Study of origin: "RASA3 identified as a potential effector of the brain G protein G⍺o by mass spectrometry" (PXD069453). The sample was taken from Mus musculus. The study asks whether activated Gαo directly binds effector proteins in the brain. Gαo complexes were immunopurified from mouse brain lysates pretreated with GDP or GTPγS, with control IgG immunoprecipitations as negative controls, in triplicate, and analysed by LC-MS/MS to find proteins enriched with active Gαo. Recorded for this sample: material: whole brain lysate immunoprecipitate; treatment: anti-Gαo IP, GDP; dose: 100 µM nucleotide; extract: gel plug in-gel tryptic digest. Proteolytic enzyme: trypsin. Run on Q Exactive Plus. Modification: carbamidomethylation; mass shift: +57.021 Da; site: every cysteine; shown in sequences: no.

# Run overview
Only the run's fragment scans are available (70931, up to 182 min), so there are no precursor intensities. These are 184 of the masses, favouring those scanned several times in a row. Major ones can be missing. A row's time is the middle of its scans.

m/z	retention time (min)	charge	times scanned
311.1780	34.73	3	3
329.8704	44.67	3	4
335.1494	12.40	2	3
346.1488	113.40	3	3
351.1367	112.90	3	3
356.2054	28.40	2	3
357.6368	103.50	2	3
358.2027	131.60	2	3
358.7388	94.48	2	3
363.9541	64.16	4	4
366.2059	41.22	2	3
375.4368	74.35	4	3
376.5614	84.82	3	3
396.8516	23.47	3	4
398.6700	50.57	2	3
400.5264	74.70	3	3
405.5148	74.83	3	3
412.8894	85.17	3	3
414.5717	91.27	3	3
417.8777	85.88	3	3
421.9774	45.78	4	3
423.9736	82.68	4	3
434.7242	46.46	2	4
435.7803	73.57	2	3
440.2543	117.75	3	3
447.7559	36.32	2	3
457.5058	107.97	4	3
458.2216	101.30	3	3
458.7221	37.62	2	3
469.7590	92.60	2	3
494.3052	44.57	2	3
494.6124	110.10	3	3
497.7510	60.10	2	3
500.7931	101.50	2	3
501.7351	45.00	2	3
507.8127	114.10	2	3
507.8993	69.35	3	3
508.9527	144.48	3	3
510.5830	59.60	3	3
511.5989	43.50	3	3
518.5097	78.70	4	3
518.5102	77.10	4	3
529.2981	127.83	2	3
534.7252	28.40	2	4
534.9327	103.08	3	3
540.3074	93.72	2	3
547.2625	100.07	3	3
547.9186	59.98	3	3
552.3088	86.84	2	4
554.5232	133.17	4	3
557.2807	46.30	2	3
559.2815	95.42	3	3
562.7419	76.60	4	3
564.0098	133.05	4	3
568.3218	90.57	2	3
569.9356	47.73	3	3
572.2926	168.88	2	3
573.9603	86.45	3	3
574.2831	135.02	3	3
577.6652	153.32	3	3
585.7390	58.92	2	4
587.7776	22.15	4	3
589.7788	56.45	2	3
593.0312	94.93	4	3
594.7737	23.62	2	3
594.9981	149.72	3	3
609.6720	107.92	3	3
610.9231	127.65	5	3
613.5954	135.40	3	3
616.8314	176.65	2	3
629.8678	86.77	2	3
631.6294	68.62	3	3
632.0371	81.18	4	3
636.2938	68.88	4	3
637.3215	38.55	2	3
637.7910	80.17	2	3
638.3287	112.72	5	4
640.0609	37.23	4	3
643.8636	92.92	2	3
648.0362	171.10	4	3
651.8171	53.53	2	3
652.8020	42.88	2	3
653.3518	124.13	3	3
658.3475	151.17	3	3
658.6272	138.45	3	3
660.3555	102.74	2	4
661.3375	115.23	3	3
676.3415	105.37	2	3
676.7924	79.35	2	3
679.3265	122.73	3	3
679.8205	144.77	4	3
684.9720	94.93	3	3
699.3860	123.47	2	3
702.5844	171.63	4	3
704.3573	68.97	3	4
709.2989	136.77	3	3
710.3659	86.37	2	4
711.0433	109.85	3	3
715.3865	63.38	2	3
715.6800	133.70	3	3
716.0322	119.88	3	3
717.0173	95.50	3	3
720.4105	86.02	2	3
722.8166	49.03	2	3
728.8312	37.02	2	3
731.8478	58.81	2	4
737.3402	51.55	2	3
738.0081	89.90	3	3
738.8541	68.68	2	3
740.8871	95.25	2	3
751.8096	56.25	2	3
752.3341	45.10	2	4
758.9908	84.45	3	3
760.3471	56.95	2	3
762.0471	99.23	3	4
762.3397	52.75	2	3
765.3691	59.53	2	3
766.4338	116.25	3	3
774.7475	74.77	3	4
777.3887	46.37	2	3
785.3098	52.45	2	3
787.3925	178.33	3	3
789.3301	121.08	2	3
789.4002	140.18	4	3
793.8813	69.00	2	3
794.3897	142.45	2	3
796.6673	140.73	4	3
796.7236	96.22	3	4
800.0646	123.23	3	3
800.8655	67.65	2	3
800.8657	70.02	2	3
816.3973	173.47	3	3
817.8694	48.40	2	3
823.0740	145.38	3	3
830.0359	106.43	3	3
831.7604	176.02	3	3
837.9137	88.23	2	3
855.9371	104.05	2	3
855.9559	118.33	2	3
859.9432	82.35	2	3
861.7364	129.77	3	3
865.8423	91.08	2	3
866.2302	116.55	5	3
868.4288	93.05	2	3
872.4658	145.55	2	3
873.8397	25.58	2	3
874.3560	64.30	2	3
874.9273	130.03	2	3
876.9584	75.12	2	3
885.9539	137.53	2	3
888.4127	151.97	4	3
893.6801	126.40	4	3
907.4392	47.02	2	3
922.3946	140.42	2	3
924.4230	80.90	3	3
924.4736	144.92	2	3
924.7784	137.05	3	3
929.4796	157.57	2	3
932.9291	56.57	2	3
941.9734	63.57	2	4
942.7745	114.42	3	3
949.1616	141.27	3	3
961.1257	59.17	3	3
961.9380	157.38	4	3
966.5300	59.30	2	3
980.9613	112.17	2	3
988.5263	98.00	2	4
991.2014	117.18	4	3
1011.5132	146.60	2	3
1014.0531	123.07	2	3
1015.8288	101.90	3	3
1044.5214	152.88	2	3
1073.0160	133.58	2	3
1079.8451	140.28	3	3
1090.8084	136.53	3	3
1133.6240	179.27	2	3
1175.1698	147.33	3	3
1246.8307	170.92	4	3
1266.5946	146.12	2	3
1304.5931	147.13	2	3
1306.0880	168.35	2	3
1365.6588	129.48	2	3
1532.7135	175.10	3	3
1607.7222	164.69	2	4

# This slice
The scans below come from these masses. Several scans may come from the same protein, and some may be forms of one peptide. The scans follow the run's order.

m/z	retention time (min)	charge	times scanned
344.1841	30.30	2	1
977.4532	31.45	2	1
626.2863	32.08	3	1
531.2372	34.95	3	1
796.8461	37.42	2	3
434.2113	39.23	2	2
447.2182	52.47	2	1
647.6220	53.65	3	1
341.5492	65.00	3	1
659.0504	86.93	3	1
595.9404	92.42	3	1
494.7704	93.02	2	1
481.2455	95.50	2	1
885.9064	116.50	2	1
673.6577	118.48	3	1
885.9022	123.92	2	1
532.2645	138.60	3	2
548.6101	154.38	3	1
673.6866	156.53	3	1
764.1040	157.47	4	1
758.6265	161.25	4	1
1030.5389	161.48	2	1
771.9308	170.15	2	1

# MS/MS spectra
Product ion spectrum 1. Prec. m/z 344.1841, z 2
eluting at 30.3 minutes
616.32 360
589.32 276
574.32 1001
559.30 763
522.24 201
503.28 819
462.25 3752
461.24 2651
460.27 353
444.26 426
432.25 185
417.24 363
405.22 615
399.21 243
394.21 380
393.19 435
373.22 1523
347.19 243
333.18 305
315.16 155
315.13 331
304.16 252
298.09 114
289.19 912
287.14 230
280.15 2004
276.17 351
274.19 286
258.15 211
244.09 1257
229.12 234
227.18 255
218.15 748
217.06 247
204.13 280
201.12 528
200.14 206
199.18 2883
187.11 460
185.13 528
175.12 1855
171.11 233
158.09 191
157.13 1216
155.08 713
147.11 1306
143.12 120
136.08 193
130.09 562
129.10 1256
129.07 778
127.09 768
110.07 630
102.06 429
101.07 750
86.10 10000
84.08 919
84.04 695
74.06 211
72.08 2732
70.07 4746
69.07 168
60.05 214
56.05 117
Proposed peptide: AGPGMVR
Est. probability: 99%
Source protein: Microtubule-associated protein RP/EB family member 1 (Mapre1, Q61166)
Ion assignments: 70.07 -> immonium P; 462.25 -> y4; 72.08 -> immonium V; 280.15 -> y5++; 175.12 -> y1; 129.07 -> b2; 559.30 -> y5; 101.07 -> a2; 405.22 -> y3; 616.32 -> y6; 274.19 -> y2; 158.09 -> y1-NH3

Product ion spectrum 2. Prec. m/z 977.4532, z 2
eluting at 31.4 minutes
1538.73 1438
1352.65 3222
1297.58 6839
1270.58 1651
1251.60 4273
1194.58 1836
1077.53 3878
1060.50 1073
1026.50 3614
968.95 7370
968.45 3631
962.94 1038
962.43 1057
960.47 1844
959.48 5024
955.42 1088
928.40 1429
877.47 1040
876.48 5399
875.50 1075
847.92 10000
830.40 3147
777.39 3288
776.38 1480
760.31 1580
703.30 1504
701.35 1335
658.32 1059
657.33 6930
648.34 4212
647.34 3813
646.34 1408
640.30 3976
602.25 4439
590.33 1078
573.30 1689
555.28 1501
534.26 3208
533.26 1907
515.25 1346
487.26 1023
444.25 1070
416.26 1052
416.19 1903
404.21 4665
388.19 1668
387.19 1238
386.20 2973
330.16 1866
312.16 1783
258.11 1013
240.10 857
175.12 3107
Proposed peptide: SGDRGETGPAGPSGAP[+15.9949]GP[+15.9949]AGAR
Est. probability: 40%
Source protein: Collagen alpha-1(III) chain (Col3a1, P08121), if the peptide is right
Ion assignments: 847.92 -> y19++; 968.95 -> parent-NH3++; 657.33 -> y7; 1297.58 -> b15; 602.25 -> b6; 1251.60 -> y15; 640.30 -> y7-NH3; 968.45 -> parent-H2O++; 1026.50 -> y12; 1352.65 -> y16; 175.12 -> y1; 416.19 -> b4; 1194.58 -> y14; 760.31 -> b8; 703.30 -> b7; 1538.73 -> y18; 928.40 -> b10; 487.26 -> y5

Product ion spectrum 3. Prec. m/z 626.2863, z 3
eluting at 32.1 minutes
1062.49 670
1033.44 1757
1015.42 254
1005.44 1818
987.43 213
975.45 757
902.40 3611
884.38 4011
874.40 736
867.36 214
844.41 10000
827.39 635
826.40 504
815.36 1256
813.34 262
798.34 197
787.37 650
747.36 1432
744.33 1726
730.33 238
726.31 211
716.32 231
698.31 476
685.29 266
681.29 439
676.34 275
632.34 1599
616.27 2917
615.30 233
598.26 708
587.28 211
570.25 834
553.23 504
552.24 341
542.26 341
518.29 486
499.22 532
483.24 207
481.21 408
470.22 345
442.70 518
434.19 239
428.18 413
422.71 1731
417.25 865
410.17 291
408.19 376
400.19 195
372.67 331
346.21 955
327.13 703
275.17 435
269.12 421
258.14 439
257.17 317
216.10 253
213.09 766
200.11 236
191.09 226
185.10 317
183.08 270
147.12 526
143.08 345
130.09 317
Proposed peptide: ERNTDQASMPDNTAAQK
Est. probability: 99%
Source protein: Myosin-9 (Myh9, Q8VDD5) (or a close relative)
Ion assignments: 844.41 -> y8; 884.38 -> b8-H2O; 902.40 -> b8; 616.27 -> b5; 1005.44 -> a9; 1033.44 -> b9; 422.71 -> y8++; 744.33 -> b6; 632.34 -> y6; 747.36 -> y7; 815.36 -> b7; 346.21 -> y3; 417.25 -> y4; 570.25 -> PDNTAA internal; 975.45 -> y9; 874.40 -> y16++; 598.26 -> b5-H2O; 327.13 -> PDN internal; 1062.49 -> y10; 787.37 -> a7; 827.39 -> y8-NH3; 499.22 -> PDNTA internal; 442.70 -> b8-H2O++; 826.40 -> y8-H2O; 518.29 -> y5; 258.14 -> y2-NH3; 275.17 -> y2; 269.12 -> b2-NH3; 428.18 -> PDNT internal; 408.19 -> b7++; 1015.42 -> b9-H2O; 730.33 -> y7-NH3; 726.31 -> b6-H2O; 483.24 -> b4-H2O; 798.34 -> b7-NH3

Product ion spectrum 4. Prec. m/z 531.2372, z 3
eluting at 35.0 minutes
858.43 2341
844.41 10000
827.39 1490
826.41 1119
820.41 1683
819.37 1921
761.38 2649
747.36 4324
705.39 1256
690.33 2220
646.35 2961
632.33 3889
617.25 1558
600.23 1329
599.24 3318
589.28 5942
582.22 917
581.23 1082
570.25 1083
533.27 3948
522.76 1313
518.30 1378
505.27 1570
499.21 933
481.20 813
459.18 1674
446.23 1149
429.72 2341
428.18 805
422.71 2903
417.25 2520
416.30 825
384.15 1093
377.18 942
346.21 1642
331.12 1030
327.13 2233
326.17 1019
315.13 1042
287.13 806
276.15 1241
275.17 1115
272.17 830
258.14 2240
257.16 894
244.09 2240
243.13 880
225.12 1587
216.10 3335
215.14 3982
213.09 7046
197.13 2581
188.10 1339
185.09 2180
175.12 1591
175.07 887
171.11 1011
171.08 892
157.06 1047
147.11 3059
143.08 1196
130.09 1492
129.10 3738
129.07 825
Against scan 3, the neutral mass is about 285.15 Da lighter. Shared peaks include scan 3's y2, y3, y4, y5, y6, y7, y8 and y8++. Moved by the same mass: that scan's b5 to 331.12 (b3 here), b6 to 459.18 (b4 here), b8 to 617.25 (b6 here).
Proposed peptide: NTDQASMPDNTAAQK
Est. probability: 99%
Source protein: Myosin-9 (Myh9, Q8VDD5) (or a close relative)
Ion assignments: 844.41 -> y8; 747.36 -> y7; 632.33 -> y6; 129.10 -> y1-H2O; 216.10 -> b2; 599.24 -> b6-H2O; 147.11 -> y1; 422.71 -> y8++; 417.25 -> y4; 258.14 -> y2-NH3; 327.13 -> PDN internal; 459.18 -> b4; 346.21 -> y3; 617.25 -> b6; 130.09 -> y1-NH3; 827.39 -> y8-NH3; 518.30 -> y5; 188.10 -> a2; 600.23 -> b6-NH3; 826.41 -> y8-H2O; 275.17 -> y2; 570.25 -> PDNTAA internal; 315.13 -> DQA internal; 331.12 -> b3; 499.21 -> PDNTA internal; 257.16 -> y2-H2O; 287.13 -> QAS internal; 428.18 -> PDNT internal
Likely also present: ELDSLKSDR [z=2] - 175.12 -> y1; 243.13 -> b2; 377.18 -> y3; 505.27 -> y4; 705.39 -> y6; 820.41 -> y7

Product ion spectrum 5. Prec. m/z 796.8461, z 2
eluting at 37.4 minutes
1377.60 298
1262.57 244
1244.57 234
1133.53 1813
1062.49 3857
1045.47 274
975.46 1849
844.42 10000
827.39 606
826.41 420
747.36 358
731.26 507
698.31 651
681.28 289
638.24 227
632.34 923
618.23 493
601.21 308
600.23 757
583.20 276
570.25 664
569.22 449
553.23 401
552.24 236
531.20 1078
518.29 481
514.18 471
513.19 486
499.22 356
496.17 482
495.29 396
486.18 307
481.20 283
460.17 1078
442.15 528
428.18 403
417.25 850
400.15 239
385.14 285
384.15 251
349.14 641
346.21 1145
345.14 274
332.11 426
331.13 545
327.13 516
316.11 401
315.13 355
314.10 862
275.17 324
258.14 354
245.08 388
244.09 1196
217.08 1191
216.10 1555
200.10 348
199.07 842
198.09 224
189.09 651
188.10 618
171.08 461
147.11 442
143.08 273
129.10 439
Compared with scan 4, this peptide measures about 0.99 Da heavier. Recurring here: that scan's y1, y2, y3, y4, y5, y6, y7 and y8. Shifted by that mass: scan 4's b4 to 460.17, b6 to 618.23.
Proposed peptide: NTDQ[+0.9840]ASMPDNTAAQK
Est. probability: 95%
Source protein: Myosin-9 (Myh9, Q8VDD5) (or a close relative)
Ion assignments: 844.42 -> y8; 1062.49 -> y10; 975.46 -> y9; 1133.53 -> y11; 216.10 -> b2; 217.08 -> TD internal; 346.21 -> y3; 460.17 -> b4; 531.20 -> b5; 632.34 -> y6; 314.10 -> b3-NH3; 417.25 -> y4; 199.07 -> b2-NH3; 600.23 -> b6-H2O; 570.25 -> PDNTAA internal; 189.09 -> TD-CO internal; 188.10 -> a2; 827.39 -> y8-NH3; 331.13 -> b3; 442.15 -> b4-H2O; 327.13 -> PDN internal; 731.26 -> b7-H2O; 618.23 -> b6; 513.19 -> b5-H2O; 518.29 -> y5; 514.18 -> b5-NH3; 147.11 -> y1; 129.10 -> y1-H2O; 826.41 -> y8-H2O; 428.18 -> PDNT internal; 316.11 -> DQ[+0.9840]A internal; 245.08 -> DQ[+0.9840] internal; 747.36 -> y7; 499.22 -> PDNTA internal; 258.14 -> y2-NH3; 200.10 -> AQ internal; 275.17 -> y2; 601.21 -> b6-NH3; 1377.60 -> y13; 143.08 -> AA internal; 1262.57 -> y12; 1244.57 -> y12-H2O; 198.09 -> b2-H2O

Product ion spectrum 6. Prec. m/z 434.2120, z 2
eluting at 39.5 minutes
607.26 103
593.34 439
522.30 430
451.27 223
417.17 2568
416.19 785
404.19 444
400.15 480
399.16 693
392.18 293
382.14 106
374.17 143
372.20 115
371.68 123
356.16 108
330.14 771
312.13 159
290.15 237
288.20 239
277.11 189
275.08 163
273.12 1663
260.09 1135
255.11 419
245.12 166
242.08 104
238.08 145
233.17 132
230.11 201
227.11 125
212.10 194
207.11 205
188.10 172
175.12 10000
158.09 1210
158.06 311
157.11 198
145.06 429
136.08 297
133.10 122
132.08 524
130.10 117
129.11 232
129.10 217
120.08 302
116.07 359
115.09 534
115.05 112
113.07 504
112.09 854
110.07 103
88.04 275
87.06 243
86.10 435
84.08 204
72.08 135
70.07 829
Proposed peptide: NCAAYLR
Est. probability: 99%
Source protein: Myosin-9 (Myh9, Q8VDD5)
Ion assignments: 175.12 -> y1; 158.09 -> y1-NH3; 112.09 -> immonium R-NH3; 593.34 -> y5; 86.10 -> immonium L/I; 522.30 -> y4; 136.08 -> immonium Y; 87.06 -> a1; 288.20 -> y2; 129.11 -> immonium R; 451.27 -> y3; 157.11 -> y1-H2O; 275.08 -> b2

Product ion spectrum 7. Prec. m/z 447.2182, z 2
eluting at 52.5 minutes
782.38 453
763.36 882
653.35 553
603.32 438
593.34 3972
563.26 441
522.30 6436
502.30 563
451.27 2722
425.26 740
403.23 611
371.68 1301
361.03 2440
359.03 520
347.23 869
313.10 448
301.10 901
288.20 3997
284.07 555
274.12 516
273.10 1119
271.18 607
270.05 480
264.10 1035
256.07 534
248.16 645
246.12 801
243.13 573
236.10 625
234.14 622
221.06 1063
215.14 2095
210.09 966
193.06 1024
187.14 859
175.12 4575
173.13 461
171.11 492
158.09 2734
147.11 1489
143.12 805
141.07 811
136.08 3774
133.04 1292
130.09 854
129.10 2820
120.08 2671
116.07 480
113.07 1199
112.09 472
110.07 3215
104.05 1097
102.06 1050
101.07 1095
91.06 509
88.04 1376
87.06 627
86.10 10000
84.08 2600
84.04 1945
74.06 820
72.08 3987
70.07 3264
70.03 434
Relative to scan 6, the neutral mass is about 26.01 Da heavier. Recurring here: scan 6's y1, y2, y3, y4 and y5. Moved by the same mass: that scan's b2 to 301.10.
Proposed peptide: [+26.0157]-NCAAYLR
Est. probability: 90%
Source protein: Myosin-9 (Myh9, Q8VDD5)
Ion assignments: 86.10 -> immonium L/I; 522.30 -> y4; 175.12 -> y1; 288.20 -> y2; 593.34 -> y5; 136.08 -> immonium Y; 158.09 -> y1-NH3; 451.27 -> y3; 133.04 -> immonium C(cam); 113.07 -> a1; 273.10 -> a2; 301.10 -> b2; 141.07 -> b1; 87.06 -> immonium N; 271.18 -> y2-NH3; 284.07 -> b2-NH3; 112.09 -> immonium R-NH3

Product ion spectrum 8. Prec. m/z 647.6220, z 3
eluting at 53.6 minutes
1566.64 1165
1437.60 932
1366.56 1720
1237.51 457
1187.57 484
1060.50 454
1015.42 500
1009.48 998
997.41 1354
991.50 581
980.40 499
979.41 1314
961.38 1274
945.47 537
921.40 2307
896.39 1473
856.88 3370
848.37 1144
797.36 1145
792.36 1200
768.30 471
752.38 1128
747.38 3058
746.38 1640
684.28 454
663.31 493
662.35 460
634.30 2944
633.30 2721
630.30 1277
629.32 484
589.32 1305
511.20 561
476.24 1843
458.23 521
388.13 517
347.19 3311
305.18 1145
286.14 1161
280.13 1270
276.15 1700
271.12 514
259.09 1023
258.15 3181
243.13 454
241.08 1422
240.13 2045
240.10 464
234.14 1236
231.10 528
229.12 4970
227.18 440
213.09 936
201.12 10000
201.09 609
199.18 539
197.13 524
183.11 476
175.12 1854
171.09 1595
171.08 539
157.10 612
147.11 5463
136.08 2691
Proposed peptide: VEEEEERCQYLQ[+0.9840]AEK
Est. probability: 99%
Source protein: Myosin-9 (Myh9, Q8VDD5)
Ion assignments: 201.12 -> a2; 147.11 -> y1; 229.12 -> b2; 856.88 -> y13++; 347.19 -> y3; 258.15 -> y2-H2O; 136.08 -> immonium Y; 921.40 -> y14++; 476.24 -> y4; 276.15 -> y2; 241.08 -> EE-H2O internal; 589.32 -> y5; 792.36 -> y12++; 848.37 -> y13-NH3++; 752.38 -> y6; 259.09 -> EE internal; 201.09 -> Q[+0.9840]A internal; 231.10 -> EE-CO internal; 458.23 -> y4-H2O; 388.13 -> EEE internal; 663.31 -> y10++; 243.13 -> LQ[+0.9840] internal

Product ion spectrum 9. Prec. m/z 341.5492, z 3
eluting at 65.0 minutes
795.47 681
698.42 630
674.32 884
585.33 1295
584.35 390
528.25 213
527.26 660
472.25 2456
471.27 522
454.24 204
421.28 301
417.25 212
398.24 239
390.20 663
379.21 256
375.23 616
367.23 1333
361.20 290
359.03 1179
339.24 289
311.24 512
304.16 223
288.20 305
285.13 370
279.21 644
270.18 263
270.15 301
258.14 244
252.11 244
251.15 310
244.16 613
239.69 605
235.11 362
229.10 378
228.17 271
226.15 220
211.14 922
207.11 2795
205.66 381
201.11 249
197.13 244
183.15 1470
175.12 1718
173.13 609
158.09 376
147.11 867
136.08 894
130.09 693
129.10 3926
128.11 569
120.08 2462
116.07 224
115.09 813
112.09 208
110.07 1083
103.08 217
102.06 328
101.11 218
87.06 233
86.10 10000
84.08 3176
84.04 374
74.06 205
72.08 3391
Proposed peptide: VKPLLN[-17.0265]SIR
Est. probability: 75%
Source protein: Myosin-9 (Myh9, Q8VDD5), if the peptide is right
Ion assignments: 86.10 -> immonium L/I; 72.08 -> immonium V; 84.08 -> immonium K-NH3; 472.25 -> y4; 175.12 -> y1; 585.33 -> y5; 211.14 -> b2-NH3; 795.47 -> y7; 698.42 -> y6; 375.23 -> y3; 158.09 -> y1-NH3; 288.20 -> y2; 421.28 -> b4-NH3; 339.24 -> KPL internal; 228.17 -> b2; 398.24 -> y7++; 226.15 -> KP internal; 101.11 -> immonium K; 112.09 -> immonium R-NH3; 454.24 -> y4-H2O

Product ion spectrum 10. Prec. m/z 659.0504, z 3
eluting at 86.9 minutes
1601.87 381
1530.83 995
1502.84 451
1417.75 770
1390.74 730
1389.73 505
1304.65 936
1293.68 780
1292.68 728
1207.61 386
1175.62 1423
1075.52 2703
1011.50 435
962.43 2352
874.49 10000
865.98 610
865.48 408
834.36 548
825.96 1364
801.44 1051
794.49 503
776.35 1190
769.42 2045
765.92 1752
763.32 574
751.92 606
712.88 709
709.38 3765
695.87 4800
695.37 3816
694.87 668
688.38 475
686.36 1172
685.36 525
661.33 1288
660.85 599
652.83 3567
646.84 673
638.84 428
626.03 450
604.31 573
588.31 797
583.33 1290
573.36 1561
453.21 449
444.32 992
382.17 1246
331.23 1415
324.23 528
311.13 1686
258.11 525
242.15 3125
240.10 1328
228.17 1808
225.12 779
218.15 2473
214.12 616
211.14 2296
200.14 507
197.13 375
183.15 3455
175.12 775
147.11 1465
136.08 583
Proposed peptide: VKPLLNSIRHEDELLAK
Est. probability: 99%
Source protein: Myosin-9 (Myh9, Q8VDD5)
Ion assignments: 874.49 -> y15++; 218.15 -> y2; 211.14 -> b2-NH3; 769.42 -> y13++; 228.17 -> b2; 573.36 -> y5; 147.11 -> y1; 331.23 -> y3; 825.96 -> y14++; 583.33 -> y15+++; 444.32 -> y4; 1293.68 -> y11-NH3; 712.88 -> y12++; 646.84 -> y11-H2O++; 865.98 -> y15-NH3++; 324.23 -> PLL internal; 200.14 -> y2-H2O; 688.38 -> y6; 865.48 -> y15-H2O++

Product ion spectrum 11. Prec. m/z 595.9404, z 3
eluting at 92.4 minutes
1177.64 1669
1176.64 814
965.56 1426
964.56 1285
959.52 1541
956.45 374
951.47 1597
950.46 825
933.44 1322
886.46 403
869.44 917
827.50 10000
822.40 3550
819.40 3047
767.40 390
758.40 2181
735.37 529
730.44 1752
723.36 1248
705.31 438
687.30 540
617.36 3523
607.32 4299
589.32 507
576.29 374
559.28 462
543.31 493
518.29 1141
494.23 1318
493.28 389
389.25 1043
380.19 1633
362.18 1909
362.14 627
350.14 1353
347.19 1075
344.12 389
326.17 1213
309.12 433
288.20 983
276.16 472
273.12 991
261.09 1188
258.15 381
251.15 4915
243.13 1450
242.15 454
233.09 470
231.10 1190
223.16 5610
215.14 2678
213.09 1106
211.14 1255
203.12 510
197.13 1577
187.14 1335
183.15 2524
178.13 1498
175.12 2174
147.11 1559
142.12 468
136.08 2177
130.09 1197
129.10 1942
Proposed peptide: LTEMETMQSQLM[+15.9949]AEK
Est. probability: 99%
Source protein: Myosin-9 (Myh9, Q8VDD5)
Ion assignments: 607.32 -> y5; 822.40 -> y7; 215.14 -> b2; 758.40 -> y7-CH4SO; 129.10 -> y1-H2O; 197.13 -> b2-H2O; 147.11 -> y1; 187.14 -> a2; 933.44 -> y8-NH3; 494.23 -> y4; 326.17 -> b3-H2O; 130.09 -> y1-NH3; 347.19 -> y3; 950.46 -> y8; 687.30 -> b6-H2O; 735.37 -> y6; 543.31 -> y5-CH4SO; 705.31 -> b6; 886.46 -> y8-CH4SO; 258.15 -> y2-H2O
Likely also present: HLEINPDHPIVETLR [z=3] - 175.12 -> y1; 251.15 -> b2; 288.20 -> y2; 380.19 -> b3; 389.25 -> y3; 493.28 -> b4; 518.29 -> y4; 617.36 -> y5; 730.44 -> y6; 819.40 -> b7; 827.50 -> y7; 964.56 -> y8; 1176.64 -> y10

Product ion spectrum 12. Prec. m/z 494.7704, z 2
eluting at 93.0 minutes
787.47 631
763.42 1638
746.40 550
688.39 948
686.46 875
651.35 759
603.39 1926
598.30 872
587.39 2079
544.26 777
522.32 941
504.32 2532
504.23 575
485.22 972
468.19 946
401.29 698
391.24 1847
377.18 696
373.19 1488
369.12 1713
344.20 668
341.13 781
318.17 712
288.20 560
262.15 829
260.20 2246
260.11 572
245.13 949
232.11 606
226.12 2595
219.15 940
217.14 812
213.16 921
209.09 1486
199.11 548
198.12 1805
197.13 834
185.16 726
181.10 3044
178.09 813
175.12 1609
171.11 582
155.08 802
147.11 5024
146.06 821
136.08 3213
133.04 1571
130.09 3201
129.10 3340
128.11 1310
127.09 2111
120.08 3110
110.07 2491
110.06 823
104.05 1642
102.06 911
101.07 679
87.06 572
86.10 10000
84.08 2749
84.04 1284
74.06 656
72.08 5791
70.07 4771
Proposed peptide: [+26.0157]-QACVLMIK
Est. probability: 85%
Source protein: Myosin-9 (Myh9, Q8VDD5)
Ion assignments: 86.10 -> immonium L/I; 72.08 -> immonium V; 147.11 -> y1; 129.10 -> y1-H2O; 130.09 -> y1-NH3; 84.08 -> immonium K-NH3; 226.12 -> b2; 504.32 -> y4; 260.20 -> y2; 127.09 -> a1; 603.39 -> y5; 391.24 -> y3; 198.12 -> a2; 369.12 -> b3-NH3; 104.05 -> immonium M; 763.42 -> y6; 133.04 -> immonium C(cam); 373.19 -> CVL internal; 209.09 -> b2-NH3; 84.04 -> immonium Q-NH3; 485.22 -> b4; 245.13 -> LM internal; 468.19 -> b4-NH3; 213.16 -> VL internal; 598.30 -> b5; 217.14 -> LM-CO internal; 155.08 -> b1; 185.16 -> VL-CO internal; 101.07 -> immonium Q; 344.20 -> VLM internal; 232.11 -> CV-CO internal; 504.23 -> CVLM internal; 260.11 -> CV internal; 746.40 -> y6-NH3

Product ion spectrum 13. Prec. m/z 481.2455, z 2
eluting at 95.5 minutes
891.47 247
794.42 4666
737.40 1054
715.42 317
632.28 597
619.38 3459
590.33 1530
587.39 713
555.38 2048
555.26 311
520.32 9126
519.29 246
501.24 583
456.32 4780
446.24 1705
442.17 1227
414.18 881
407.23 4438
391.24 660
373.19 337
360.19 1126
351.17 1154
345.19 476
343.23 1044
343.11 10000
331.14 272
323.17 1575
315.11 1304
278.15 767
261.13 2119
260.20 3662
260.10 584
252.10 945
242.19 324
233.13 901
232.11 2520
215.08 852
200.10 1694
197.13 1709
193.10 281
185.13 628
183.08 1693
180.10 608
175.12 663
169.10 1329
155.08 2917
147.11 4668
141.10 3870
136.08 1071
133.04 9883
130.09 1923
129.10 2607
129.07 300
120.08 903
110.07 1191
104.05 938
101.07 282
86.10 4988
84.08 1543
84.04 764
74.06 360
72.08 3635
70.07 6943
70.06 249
Proposed peptide: [-17.0265]-QACVLM[+15.9949]IK
Est. probability: 99%
Source protein: Myosin-9 (Myh9, Q8VDD5)
Ion assignments: 343.11 -> b3; 133.04 -> immonium C(cam); 520.32 -> y4; 86.10 -> immonium L/I; 456.32 -> y4-CH4SO; 147.11 -> y1; 407.23 -> y3; 260.20 -> y2; 72.08 -> immonium V; 619.38 -> y5; 155.08 -> a2; 129.10 -> y1-H2O; 232.11 -> CV-CO internal; 261.13 -> LM[+15.9949] internal; 555.38 -> y5-CH4SO; 130.09 -> y1-NH3; 183.08 -> b2; 84.08 -> immonium K-NH3; 315.11 -> a3; 442.17 -> b4; 360.19 -> VLM[+15.9949] internal; 343.23 -> y3-CH4SO; 104.05 -> immonium M; 233.13 -> LM[+15.9949]-CO internal; 414.18 -> a4; 84.04 -> a1; 260.10 -> CV internal; 373.19 -> CVL internal; 242.19 -> y2-H2O; 715.42 -> y6-CH4SO; 555.26 -> b5; 101.07 -> immonium Q; 331.14 -> ACV internal

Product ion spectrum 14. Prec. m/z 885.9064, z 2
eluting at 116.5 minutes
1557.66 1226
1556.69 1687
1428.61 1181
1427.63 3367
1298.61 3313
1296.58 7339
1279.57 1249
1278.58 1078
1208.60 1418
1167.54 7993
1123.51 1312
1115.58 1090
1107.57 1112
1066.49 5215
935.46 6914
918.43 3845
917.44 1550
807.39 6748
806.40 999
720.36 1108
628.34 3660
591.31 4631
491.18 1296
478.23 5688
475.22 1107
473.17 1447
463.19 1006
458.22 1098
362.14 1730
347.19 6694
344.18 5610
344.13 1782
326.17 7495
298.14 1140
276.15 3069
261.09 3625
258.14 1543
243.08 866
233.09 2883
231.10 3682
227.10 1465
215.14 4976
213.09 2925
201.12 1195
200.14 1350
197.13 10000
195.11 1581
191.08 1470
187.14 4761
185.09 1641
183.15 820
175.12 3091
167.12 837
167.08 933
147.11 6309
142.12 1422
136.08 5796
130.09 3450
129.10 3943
Relative to scan 11, this peptide measures about 15.00 Da lighter. Recurring here: scan 11's b2, y1 and y3. Moved by the same mass: that scan's y6 to 720.36, y7 to 807.39, y8 to 935.46.
Proposed peptide: LTEMETMQSQ[+0.9840]LMAEK
Est. probability: 98%
Source protein: Myosin-9 (Myh9, Q8VDD5)
Ion assignments: 197.13 -> b2-H2O; 1167.54 -> y10; 326.17 -> b3-H2O; 1296.58 -> y11; 935.46 -> y8; 807.39 -> y7; 347.19 -> y3; 147.11 -> y1; 478.23 -> y4; 344.18 -> b3; 1066.49 -> y9; 215.14 -> b2; 187.14 -> a2; 591.31 -> y5; 129.10 -> y1-H2O; 918.43 -> y8-NH3; 231.10 -> TE internal; 261.09 -> EM internal; 130.09 -> y1-NH3; 1427.63 -> y12; 276.15 -> y2; 213.09 -> TE-H2O internal; 233.09 -> TM internal; 344.13 -> TEM-H2O internal; 362.14 -> TEM internal; 917.44 -> y8-H2O; 258.14 -> y2-H2O; 491.18 -> TEME internal; 1279.57 -> y11-NH3; 720.36 -> y6; 475.22 -> b4; 458.22 -> QSQ[+0.9840]L internal; 1278.58 -> y11-H2O; 243.08 -> EM-H2O internal

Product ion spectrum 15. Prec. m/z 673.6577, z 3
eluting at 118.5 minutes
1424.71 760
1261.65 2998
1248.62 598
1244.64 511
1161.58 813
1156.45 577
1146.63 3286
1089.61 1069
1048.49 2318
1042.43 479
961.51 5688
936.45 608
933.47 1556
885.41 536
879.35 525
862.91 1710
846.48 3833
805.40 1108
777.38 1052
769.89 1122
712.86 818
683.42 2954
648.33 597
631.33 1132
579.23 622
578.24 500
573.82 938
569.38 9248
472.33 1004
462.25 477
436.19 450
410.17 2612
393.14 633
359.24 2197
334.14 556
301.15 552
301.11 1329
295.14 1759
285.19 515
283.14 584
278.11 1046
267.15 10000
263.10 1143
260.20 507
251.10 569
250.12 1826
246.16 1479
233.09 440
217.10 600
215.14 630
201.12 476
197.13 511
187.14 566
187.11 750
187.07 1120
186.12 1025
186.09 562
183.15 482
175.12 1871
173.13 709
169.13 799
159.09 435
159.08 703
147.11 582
Proposed peptide: FFDANYDGKDYNPLLAR
Est. probability: 99%
Source protein: Microtubule-associated protein RP/EB family member 3 (Mapre3, Q6PER3)
Ion assignments: 267.15 -> a2; 569.38 -> y5; 961.51 -> y8; 846.48 -> y7; 1146.63 -> y10; 1261.65 -> y11; 683.42 -> y6; 410.17 -> b3; 359.24 -> y3; 175.12 -> y1; 250.12 -> NY-CO internal; 295.14 -> b2; 862.91 -> y15++; 246.16 -> y2; 301.11 -> DAN internal; 263.10 -> FD internal; 631.33 -> y11++; 769.89 -> y13++; 187.07 -> DA internal; 805.40 -> y14++; 1089.61 -> y9; 278.11 -> NY internal; 186.12 -> GK internal; 472.33 -> y4; 573.82 -> y10++; 712.86 -> y12++; 1424.71 -> y12; 159.08 -> DA-CO internal; 393.14 -> NYD internal; 936.45 -> y16++; 1156.45 -> b10-NH3; 186.09 -> AN internal; 334.14 -> FDA internal; 301.15 -> DGK internal; 285.19 -> y5++; 578.24 -> b10-H2O++

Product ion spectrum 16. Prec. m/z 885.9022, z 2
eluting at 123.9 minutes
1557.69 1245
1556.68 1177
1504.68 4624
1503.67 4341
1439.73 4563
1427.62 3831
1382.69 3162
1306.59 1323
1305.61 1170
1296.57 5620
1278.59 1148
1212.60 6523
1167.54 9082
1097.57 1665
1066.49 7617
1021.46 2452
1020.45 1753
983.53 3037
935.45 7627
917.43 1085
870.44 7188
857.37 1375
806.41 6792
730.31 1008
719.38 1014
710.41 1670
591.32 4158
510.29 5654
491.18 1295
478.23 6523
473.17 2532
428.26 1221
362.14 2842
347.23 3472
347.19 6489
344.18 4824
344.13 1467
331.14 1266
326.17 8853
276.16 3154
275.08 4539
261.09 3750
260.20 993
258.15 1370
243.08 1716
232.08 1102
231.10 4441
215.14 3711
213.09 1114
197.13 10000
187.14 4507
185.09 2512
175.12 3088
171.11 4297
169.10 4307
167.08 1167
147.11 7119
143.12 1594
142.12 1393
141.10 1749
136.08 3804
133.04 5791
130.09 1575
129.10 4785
Same precursor as scan 14, but 7 min later. A modification may sit on another residue here, which would move the fragments between the two sites. The peaks in common include scan 14's y3, y4, y5, y8, y9, y10, y11 and y12.
Proposed peptide: LTEMETMQ[+0.9840]SQLMAEK
Est. probability: 99%
Source protein: Myosin-9 (Myh9, Q8VDD5)
Ion assignments: 197.13 -> b2-H2O; 1167.54 -> y10; 326.17 -> b3-H2O; 935.45 -> y8; 1066.49 -> y9; 147.11 -> y1; 806.41 -> y7; 478.23 -> y4; 347.19 -> y3; 1296.57 -> y11; 344.18 -> b3; 129.10 -> y1-H2O; 187.14 -> a2; 231.10 -> TE internal; 591.32 -> y5; 1427.62 -> y12; 261.09 -> EM internal; 215.14 -> b2; 276.16 -> y2; 362.14 -> TEM internal; 243.08 -> EM-H2O internal; 130.09 -> y1-NH3; 344.13 -> TEM-H2O internal; 258.15 -> y2-H2O; 491.18 -> TEME internal; 213.09 -> TE-H2O internal; 917.43 -> y8-H2O; 719.38 -> y6

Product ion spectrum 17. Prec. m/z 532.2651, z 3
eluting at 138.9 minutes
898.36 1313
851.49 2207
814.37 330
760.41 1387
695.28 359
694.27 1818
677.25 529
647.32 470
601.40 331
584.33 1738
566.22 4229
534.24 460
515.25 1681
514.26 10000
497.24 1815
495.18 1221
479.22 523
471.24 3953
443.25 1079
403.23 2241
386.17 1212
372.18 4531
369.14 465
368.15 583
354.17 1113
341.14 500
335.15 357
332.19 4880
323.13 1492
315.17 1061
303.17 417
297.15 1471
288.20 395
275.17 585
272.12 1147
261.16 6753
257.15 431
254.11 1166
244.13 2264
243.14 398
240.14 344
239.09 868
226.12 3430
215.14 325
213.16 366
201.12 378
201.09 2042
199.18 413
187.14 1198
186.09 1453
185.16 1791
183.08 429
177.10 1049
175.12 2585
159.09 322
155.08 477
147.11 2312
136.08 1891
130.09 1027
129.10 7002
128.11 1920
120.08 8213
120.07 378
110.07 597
Proposed peptide: [+42.0106]-ITDVIIGFQACCR
Est. probability: 90%
Source protein: Myosin-9 (Myh9, Q8VDD5)
Ion assignments: 120.08 -> immonium F; 372.18 -> b3; 566.22 -> y4; 471.24 -> b4; 175.12 -> y1; 128.11 -> a1; 694.27 -> y5; 584.33 -> b5; 898.36 -> y7; 495.18 -> y3; 354.17 -> b3-H2O; 443.25 -> a4; 677.25 -> y5-NH3; 257.15 -> b2; 335.15 -> y2

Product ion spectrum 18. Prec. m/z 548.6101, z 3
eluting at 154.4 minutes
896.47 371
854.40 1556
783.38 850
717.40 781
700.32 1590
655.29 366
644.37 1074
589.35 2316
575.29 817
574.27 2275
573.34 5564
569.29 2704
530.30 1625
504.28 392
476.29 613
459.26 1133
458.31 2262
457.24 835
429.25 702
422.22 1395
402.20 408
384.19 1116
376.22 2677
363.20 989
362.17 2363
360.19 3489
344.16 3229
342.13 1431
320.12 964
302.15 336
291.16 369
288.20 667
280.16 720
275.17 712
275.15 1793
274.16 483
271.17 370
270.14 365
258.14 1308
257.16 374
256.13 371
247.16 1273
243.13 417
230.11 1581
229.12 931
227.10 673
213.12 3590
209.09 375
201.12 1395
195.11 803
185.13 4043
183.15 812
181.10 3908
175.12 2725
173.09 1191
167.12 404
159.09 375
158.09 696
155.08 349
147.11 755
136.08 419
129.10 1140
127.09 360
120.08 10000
Proposed peptide: [+42.0106]-IMGIPEDEQMGLLR
Est. probability: 85%
Source protein: Myosin-9 (Myh9, Q8VDD5)
Ion assignments: 344.16 -> b3; 175.12 -> y1; 589.35 -> y5; 458.31 -> y4; 457.24 -> b4; 717.40 -> y6; 158.09 -> y1-NH3; 288.20 -> y2; 271.17 -> y2-NH3

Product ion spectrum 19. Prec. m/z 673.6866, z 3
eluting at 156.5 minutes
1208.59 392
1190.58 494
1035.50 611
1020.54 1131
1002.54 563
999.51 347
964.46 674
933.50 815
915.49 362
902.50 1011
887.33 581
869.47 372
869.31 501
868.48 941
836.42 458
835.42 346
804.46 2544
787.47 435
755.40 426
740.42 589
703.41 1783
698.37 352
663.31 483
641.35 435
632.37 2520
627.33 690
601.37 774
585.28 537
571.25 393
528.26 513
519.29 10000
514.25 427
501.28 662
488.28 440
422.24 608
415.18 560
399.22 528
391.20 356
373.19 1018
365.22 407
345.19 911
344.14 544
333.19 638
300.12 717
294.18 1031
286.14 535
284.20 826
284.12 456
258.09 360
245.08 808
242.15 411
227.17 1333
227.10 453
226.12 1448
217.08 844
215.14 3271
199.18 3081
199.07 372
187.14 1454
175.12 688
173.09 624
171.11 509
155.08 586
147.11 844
Proposed peptide: IIGLDQ[+0.9840]VAGMSETALPGAFK
Est. probability: 95%
Source protein: Myosin-9 (Myh9, Q8VDD5)
Ion assignments: 519.29 -> y5; 199.18 -> a2; 804.46 -> y8; 632.37 -> y6; 703.41 -> y7; 226.12 -> PGA internal; 227.17 -> b2; 1020.54 -> y10; 294.18 -> y2; 373.19 -> PGAF internal; 868.48 -> b9; 147.11 -> y1; 217.08 -> SE internal; 284.20 -> b3; 933.50 -> y9; 245.08 -> DQ[+0.9840] internal; 173.09 -> TA internal; 422.24 -> y4; 740.42 -> b7; 155.08 -> PG internal; 415.18 -> GLDQ[+0.9840] internal; 344.14 -> DQ[+0.9840]V internal; 286.14 -> GLD internal; 399.22 -> IGLD internal; 171.11 -> IG internal; 1190.58 -> y12-H2O; 641.35 -> b6; 365.22 -> y3; 1208.59 -> y12; 199.07 -> SE-H2O internal; 915.49 -> y9-H2O; 999.51 -> b10

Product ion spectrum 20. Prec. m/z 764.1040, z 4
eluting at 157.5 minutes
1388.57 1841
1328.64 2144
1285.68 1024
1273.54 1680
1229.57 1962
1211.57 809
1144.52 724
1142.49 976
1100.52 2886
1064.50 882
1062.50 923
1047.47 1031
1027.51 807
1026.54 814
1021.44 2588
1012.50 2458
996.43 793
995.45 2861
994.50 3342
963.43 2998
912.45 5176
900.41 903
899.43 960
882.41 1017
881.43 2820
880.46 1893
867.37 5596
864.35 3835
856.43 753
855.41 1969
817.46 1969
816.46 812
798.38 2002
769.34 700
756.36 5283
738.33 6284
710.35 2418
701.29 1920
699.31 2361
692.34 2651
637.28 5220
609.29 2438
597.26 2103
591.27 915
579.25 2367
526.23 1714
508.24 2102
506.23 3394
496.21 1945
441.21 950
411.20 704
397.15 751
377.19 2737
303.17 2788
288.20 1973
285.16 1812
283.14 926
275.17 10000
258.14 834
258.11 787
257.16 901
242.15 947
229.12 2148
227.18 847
Proposed peptide: [+43.0058]-FLSNGHVTIPGQQDKDMFQETMEAMR
Est. probability: 35%
Source protein: Myosin-9 (Myh9, Q8VDD5), if the peptide is right
Ion assignments: 738.33 -> y6; 867.37 -> y7; 637.28 -> y5; 506.23 -> y4; 994.50 -> b9-H2O; 881.43 -> b8-H2O; 377.19 -> y3; 1021.44 -> y17++; 1012.50 -> b9; 699.31 -> b6; 798.38 -> b7; 1388.57 -> y11; 526.23 -> PGQQD internal; 1273.54 -> y10; 882.41 -> b8-NH3; 1142.49 -> y9; 899.43 -> b8; 441.21 -> b8-H2O++; 283.14 -> PGQ internal; 411.20 -> PGQQ internal

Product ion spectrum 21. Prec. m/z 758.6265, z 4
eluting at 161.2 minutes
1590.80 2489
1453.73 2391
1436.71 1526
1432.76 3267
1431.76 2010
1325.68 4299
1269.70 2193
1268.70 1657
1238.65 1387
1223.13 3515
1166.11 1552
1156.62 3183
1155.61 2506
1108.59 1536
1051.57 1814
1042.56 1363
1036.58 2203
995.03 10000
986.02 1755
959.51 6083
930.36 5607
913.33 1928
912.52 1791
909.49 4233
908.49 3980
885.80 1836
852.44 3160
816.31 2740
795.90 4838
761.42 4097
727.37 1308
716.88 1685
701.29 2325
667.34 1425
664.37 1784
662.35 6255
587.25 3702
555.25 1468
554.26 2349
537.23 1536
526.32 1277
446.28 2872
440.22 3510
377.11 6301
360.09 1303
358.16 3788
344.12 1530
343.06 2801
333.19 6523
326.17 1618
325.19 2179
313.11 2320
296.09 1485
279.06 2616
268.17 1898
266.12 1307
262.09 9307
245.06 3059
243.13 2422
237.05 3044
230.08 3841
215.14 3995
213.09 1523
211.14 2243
Proposed peptide: NM[+15.9949]DPLNDNIATLLHQSSDKFVSELWK
Est. probability: 99%
Source protein: Myosin-9 (Myh9, Q8VDD5)
Ion assignments: 995.03 -> y17++; 262.09 -> b2; 333.19 -> y2; 377.11 -> b3; 662.35 -> y5; 959.51 -> y16++; 930.36 -> b8; 795.90 -> y13++; 1325.68 -> y11; 909.49 -> y7 M+1; 761.42 -> y6; 215.14 -> TL internal; 908.49 -> y7; 230.08 -> ND internal; 587.25 -> b5; 1223.13 -> y21++; 440.22 -> DPLN internal; 852.44 -> y14++; 245.06 -> b2-NH3; 446.28 -> y3; 816.31 -> b7; 1590.80 -> y13; 243.13 -> EL internal; 1453.73 -> y12; 554.26 -> PLNDN internal; 701.29 -> b6; 313.11 -> b3-CH4SO; 211.14 -> PL internal; 1036.58 -> y8; 325.19 -> PLN internal; 913.33 -> b8-NH3; 885.80 -> y23+++; 1051.57 -> y18++; 986.02 -> y17-H2O++; 326.17 -> DPL internal; 1166.11 -> y20++; 1108.59 -> y19++; 344.12 -> NDN internal; 1436.71 -> y12-NH3; 213.09 -> DP internal; 667.34 -> PLNDNI internal; 1238.65 -> y10; 1042.56 -> y18-H2O++; 727.37 -> y12++; 266.12 -> HQ internal; 360.09 -> b3-NH3

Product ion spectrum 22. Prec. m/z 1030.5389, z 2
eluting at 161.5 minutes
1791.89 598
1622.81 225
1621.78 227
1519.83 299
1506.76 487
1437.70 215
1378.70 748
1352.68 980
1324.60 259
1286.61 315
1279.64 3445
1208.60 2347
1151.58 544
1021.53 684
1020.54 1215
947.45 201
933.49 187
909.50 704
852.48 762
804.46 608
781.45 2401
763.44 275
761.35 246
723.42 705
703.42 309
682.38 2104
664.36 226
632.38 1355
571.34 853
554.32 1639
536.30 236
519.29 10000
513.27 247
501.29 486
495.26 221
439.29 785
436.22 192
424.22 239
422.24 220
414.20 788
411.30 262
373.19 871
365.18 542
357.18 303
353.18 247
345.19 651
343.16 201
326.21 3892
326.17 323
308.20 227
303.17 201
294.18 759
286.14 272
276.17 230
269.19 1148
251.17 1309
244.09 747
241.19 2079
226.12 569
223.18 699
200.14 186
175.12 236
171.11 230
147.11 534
Against scan 19, the neutral mass is about 41.03 Da heavier. Shared peaks include that scan's y4, y5, y6, y7, y8, y9, y10 and y12. Shifted by that mass: scan 19's b6 to 682.38, b7 to 781.45, b9 to 909.50.
Proposed peptide: [+42.0106]-IIGLDQVAGMSETALPGAFK
Est. probability: 90%
Source protein: Myosin-9 (Myh9, Q8VDD5)
Ion assignments: 519.29 -> y5; 326.21 -> b3; 1279.64 -> y13; 781.45 -> b7; 1208.60 -> y12; 682.38 -> b6; 241.19 -> a2; 554.32 -> b5; 632.38 -> y6; 251.17 -> b2-H2O; 1020.54 -> y10; 269.19 -> b2; 373.19 -> PGAF internal; 414.20 -> GLDQ internal; 439.29 -> b4; 852.48 -> b8; 294.18 -> y2; 1378.70 -> y14; 244.09 -> DQ internal; 909.50 -> b9; 1021.53 -> parent-H2O++; 804.46 -> y8; 1791.89 -> y18; 226.12 -> PGA internal; 1151.58 -> y11; 147.11 -> y1; 1506.76 -> y15; 703.42 -> y7; 357.18 -> LDQ internal; 763.44 -> b7-H2O; 286.14 -> GLD internal; 411.30 -> a4; 536.30 -> b5-H2O; 276.17 -> y2-H2O; 171.11 -> IG internal; 308.20 -> b3-H2O; 1621.78 -> y16; 664.36 -> b6-H2O; 422.24 -> y4; 343.16 -> DQV internal; 933.49 -> y9

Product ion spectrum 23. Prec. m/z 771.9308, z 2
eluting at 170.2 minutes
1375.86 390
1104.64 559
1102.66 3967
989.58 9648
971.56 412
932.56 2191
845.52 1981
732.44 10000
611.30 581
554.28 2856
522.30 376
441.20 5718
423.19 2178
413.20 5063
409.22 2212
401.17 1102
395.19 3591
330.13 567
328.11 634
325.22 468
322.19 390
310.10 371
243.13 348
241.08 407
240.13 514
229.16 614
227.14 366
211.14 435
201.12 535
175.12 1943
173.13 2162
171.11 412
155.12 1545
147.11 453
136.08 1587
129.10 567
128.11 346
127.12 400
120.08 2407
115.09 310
Proposed peptide: [-17.0265]-QESILGSIPLLSFR
Est. probability: 99%
Source protein: Pleckstrin homology domain-containing family A member 6 (Plekha6, Q7TQG1)
Ion assignments: 732.44 -> y6; 989.58 -> y9; 441.20 -> b4; 413.20 -> a4; 1102.66 -> y10; 554.28 -> b5; 120.08 -> immonium F; 409.22 -> y3; 932.56 -> y8; 423.19 -> b4-H2O; 173.13 -> SI-CO internal; 845.52 -> y7; 175.12 -> y1; 328.11 -> b3; 611.30 -> b6; 201.12 -> SI internal; 211.14 -> IP internal; 971.56 -> y9-H2O; 171.11 -> LG internal; 241.08 -> b2; 322.19 -> y2; 522.30 -> y4; 310.10 -> b3-H2O

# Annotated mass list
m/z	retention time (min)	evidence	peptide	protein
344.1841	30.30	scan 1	AGPGMVR	Mapre1
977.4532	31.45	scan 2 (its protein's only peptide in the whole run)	SGDRGETGPAGPSGAP[+15.9949]GP[+15.9949]AGAR (only a guess)	Col3a1, if the peptide is right (rests on one peptide)
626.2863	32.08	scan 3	ERNTDQASMPDNTAAQK	Myh9 (or a close relative)
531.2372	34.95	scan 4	NTDQASMPDNTAAQK	Myh9 (or a close relative)
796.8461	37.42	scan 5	NTDQ[+0.9840]ASMPDNTAAQK	Myh9 (or a close relative)
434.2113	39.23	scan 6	NCAAYLR	Myh9
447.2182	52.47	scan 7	[+26.0157]-NCAAYLR	Myh9
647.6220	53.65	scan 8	VEEEEERCQYLQ[+0.9840]AEK	Myh9
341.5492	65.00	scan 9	VKPLLN[-17.0265]SIR (uncertain)	Myh9, if the peptide is right
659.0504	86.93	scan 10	VKPLLNSIRHEDELLAK	Myh9
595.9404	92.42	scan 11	LTEMETMQSQLM[+15.9949]AEK	Myh9
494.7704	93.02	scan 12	[+26.0157]-QACVLMIK	Myh9
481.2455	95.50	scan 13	[-17.0265]-QACVLM[+15.9949]IK	Myh9
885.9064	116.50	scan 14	LTEMETMQSQ[+0.9840]LMAEK	Myh9
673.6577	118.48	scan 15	FFDANYDGKDYNPLLAR	Mapre3
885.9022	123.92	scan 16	LTEMETMQ[+0.9840]SQLMAEK	Myh9
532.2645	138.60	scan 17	[+42.0106]-ITDVIIGFQACCR	Myh9
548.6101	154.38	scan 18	[+42.0106]-IMGIPEDEQMGLLR	Myh9
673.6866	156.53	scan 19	IIGLDQ[+0.9840]VAGMSETALPGAFK	Myh9
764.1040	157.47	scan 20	[+43.0058]-FLSNGHVTIPGQQDKDMFQETMEAMR (only a guess)	Myh9, if the peptide is right
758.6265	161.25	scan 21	NM[+15.9949]DPLNDNIATLLHQSSDKFVSELWK	Myh9
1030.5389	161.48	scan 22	[+42.0106]-IIGLDQVAGMSETALPGAFK	Myh9
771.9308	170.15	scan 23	[-17.0265]-QESILGSIPLLSFR	Plekha6

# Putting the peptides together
- Scans 3, 4, 5, 6, 7, 8, 10, 11, 12, 13, 14, 16, 17, 18, 19, 21 and 22: 11 peptides of Myosin-9 (Myh9, Q8VDD5). These scans cover residues 328-341, 357-373, 588-613, 618-637, 738-745, 779-791, 815-821, 834-850, 868-882 and 924-938 of its 1960 residues. 2 of the peptides could also come from a close relative. Scans 9 and 20 may belong here too.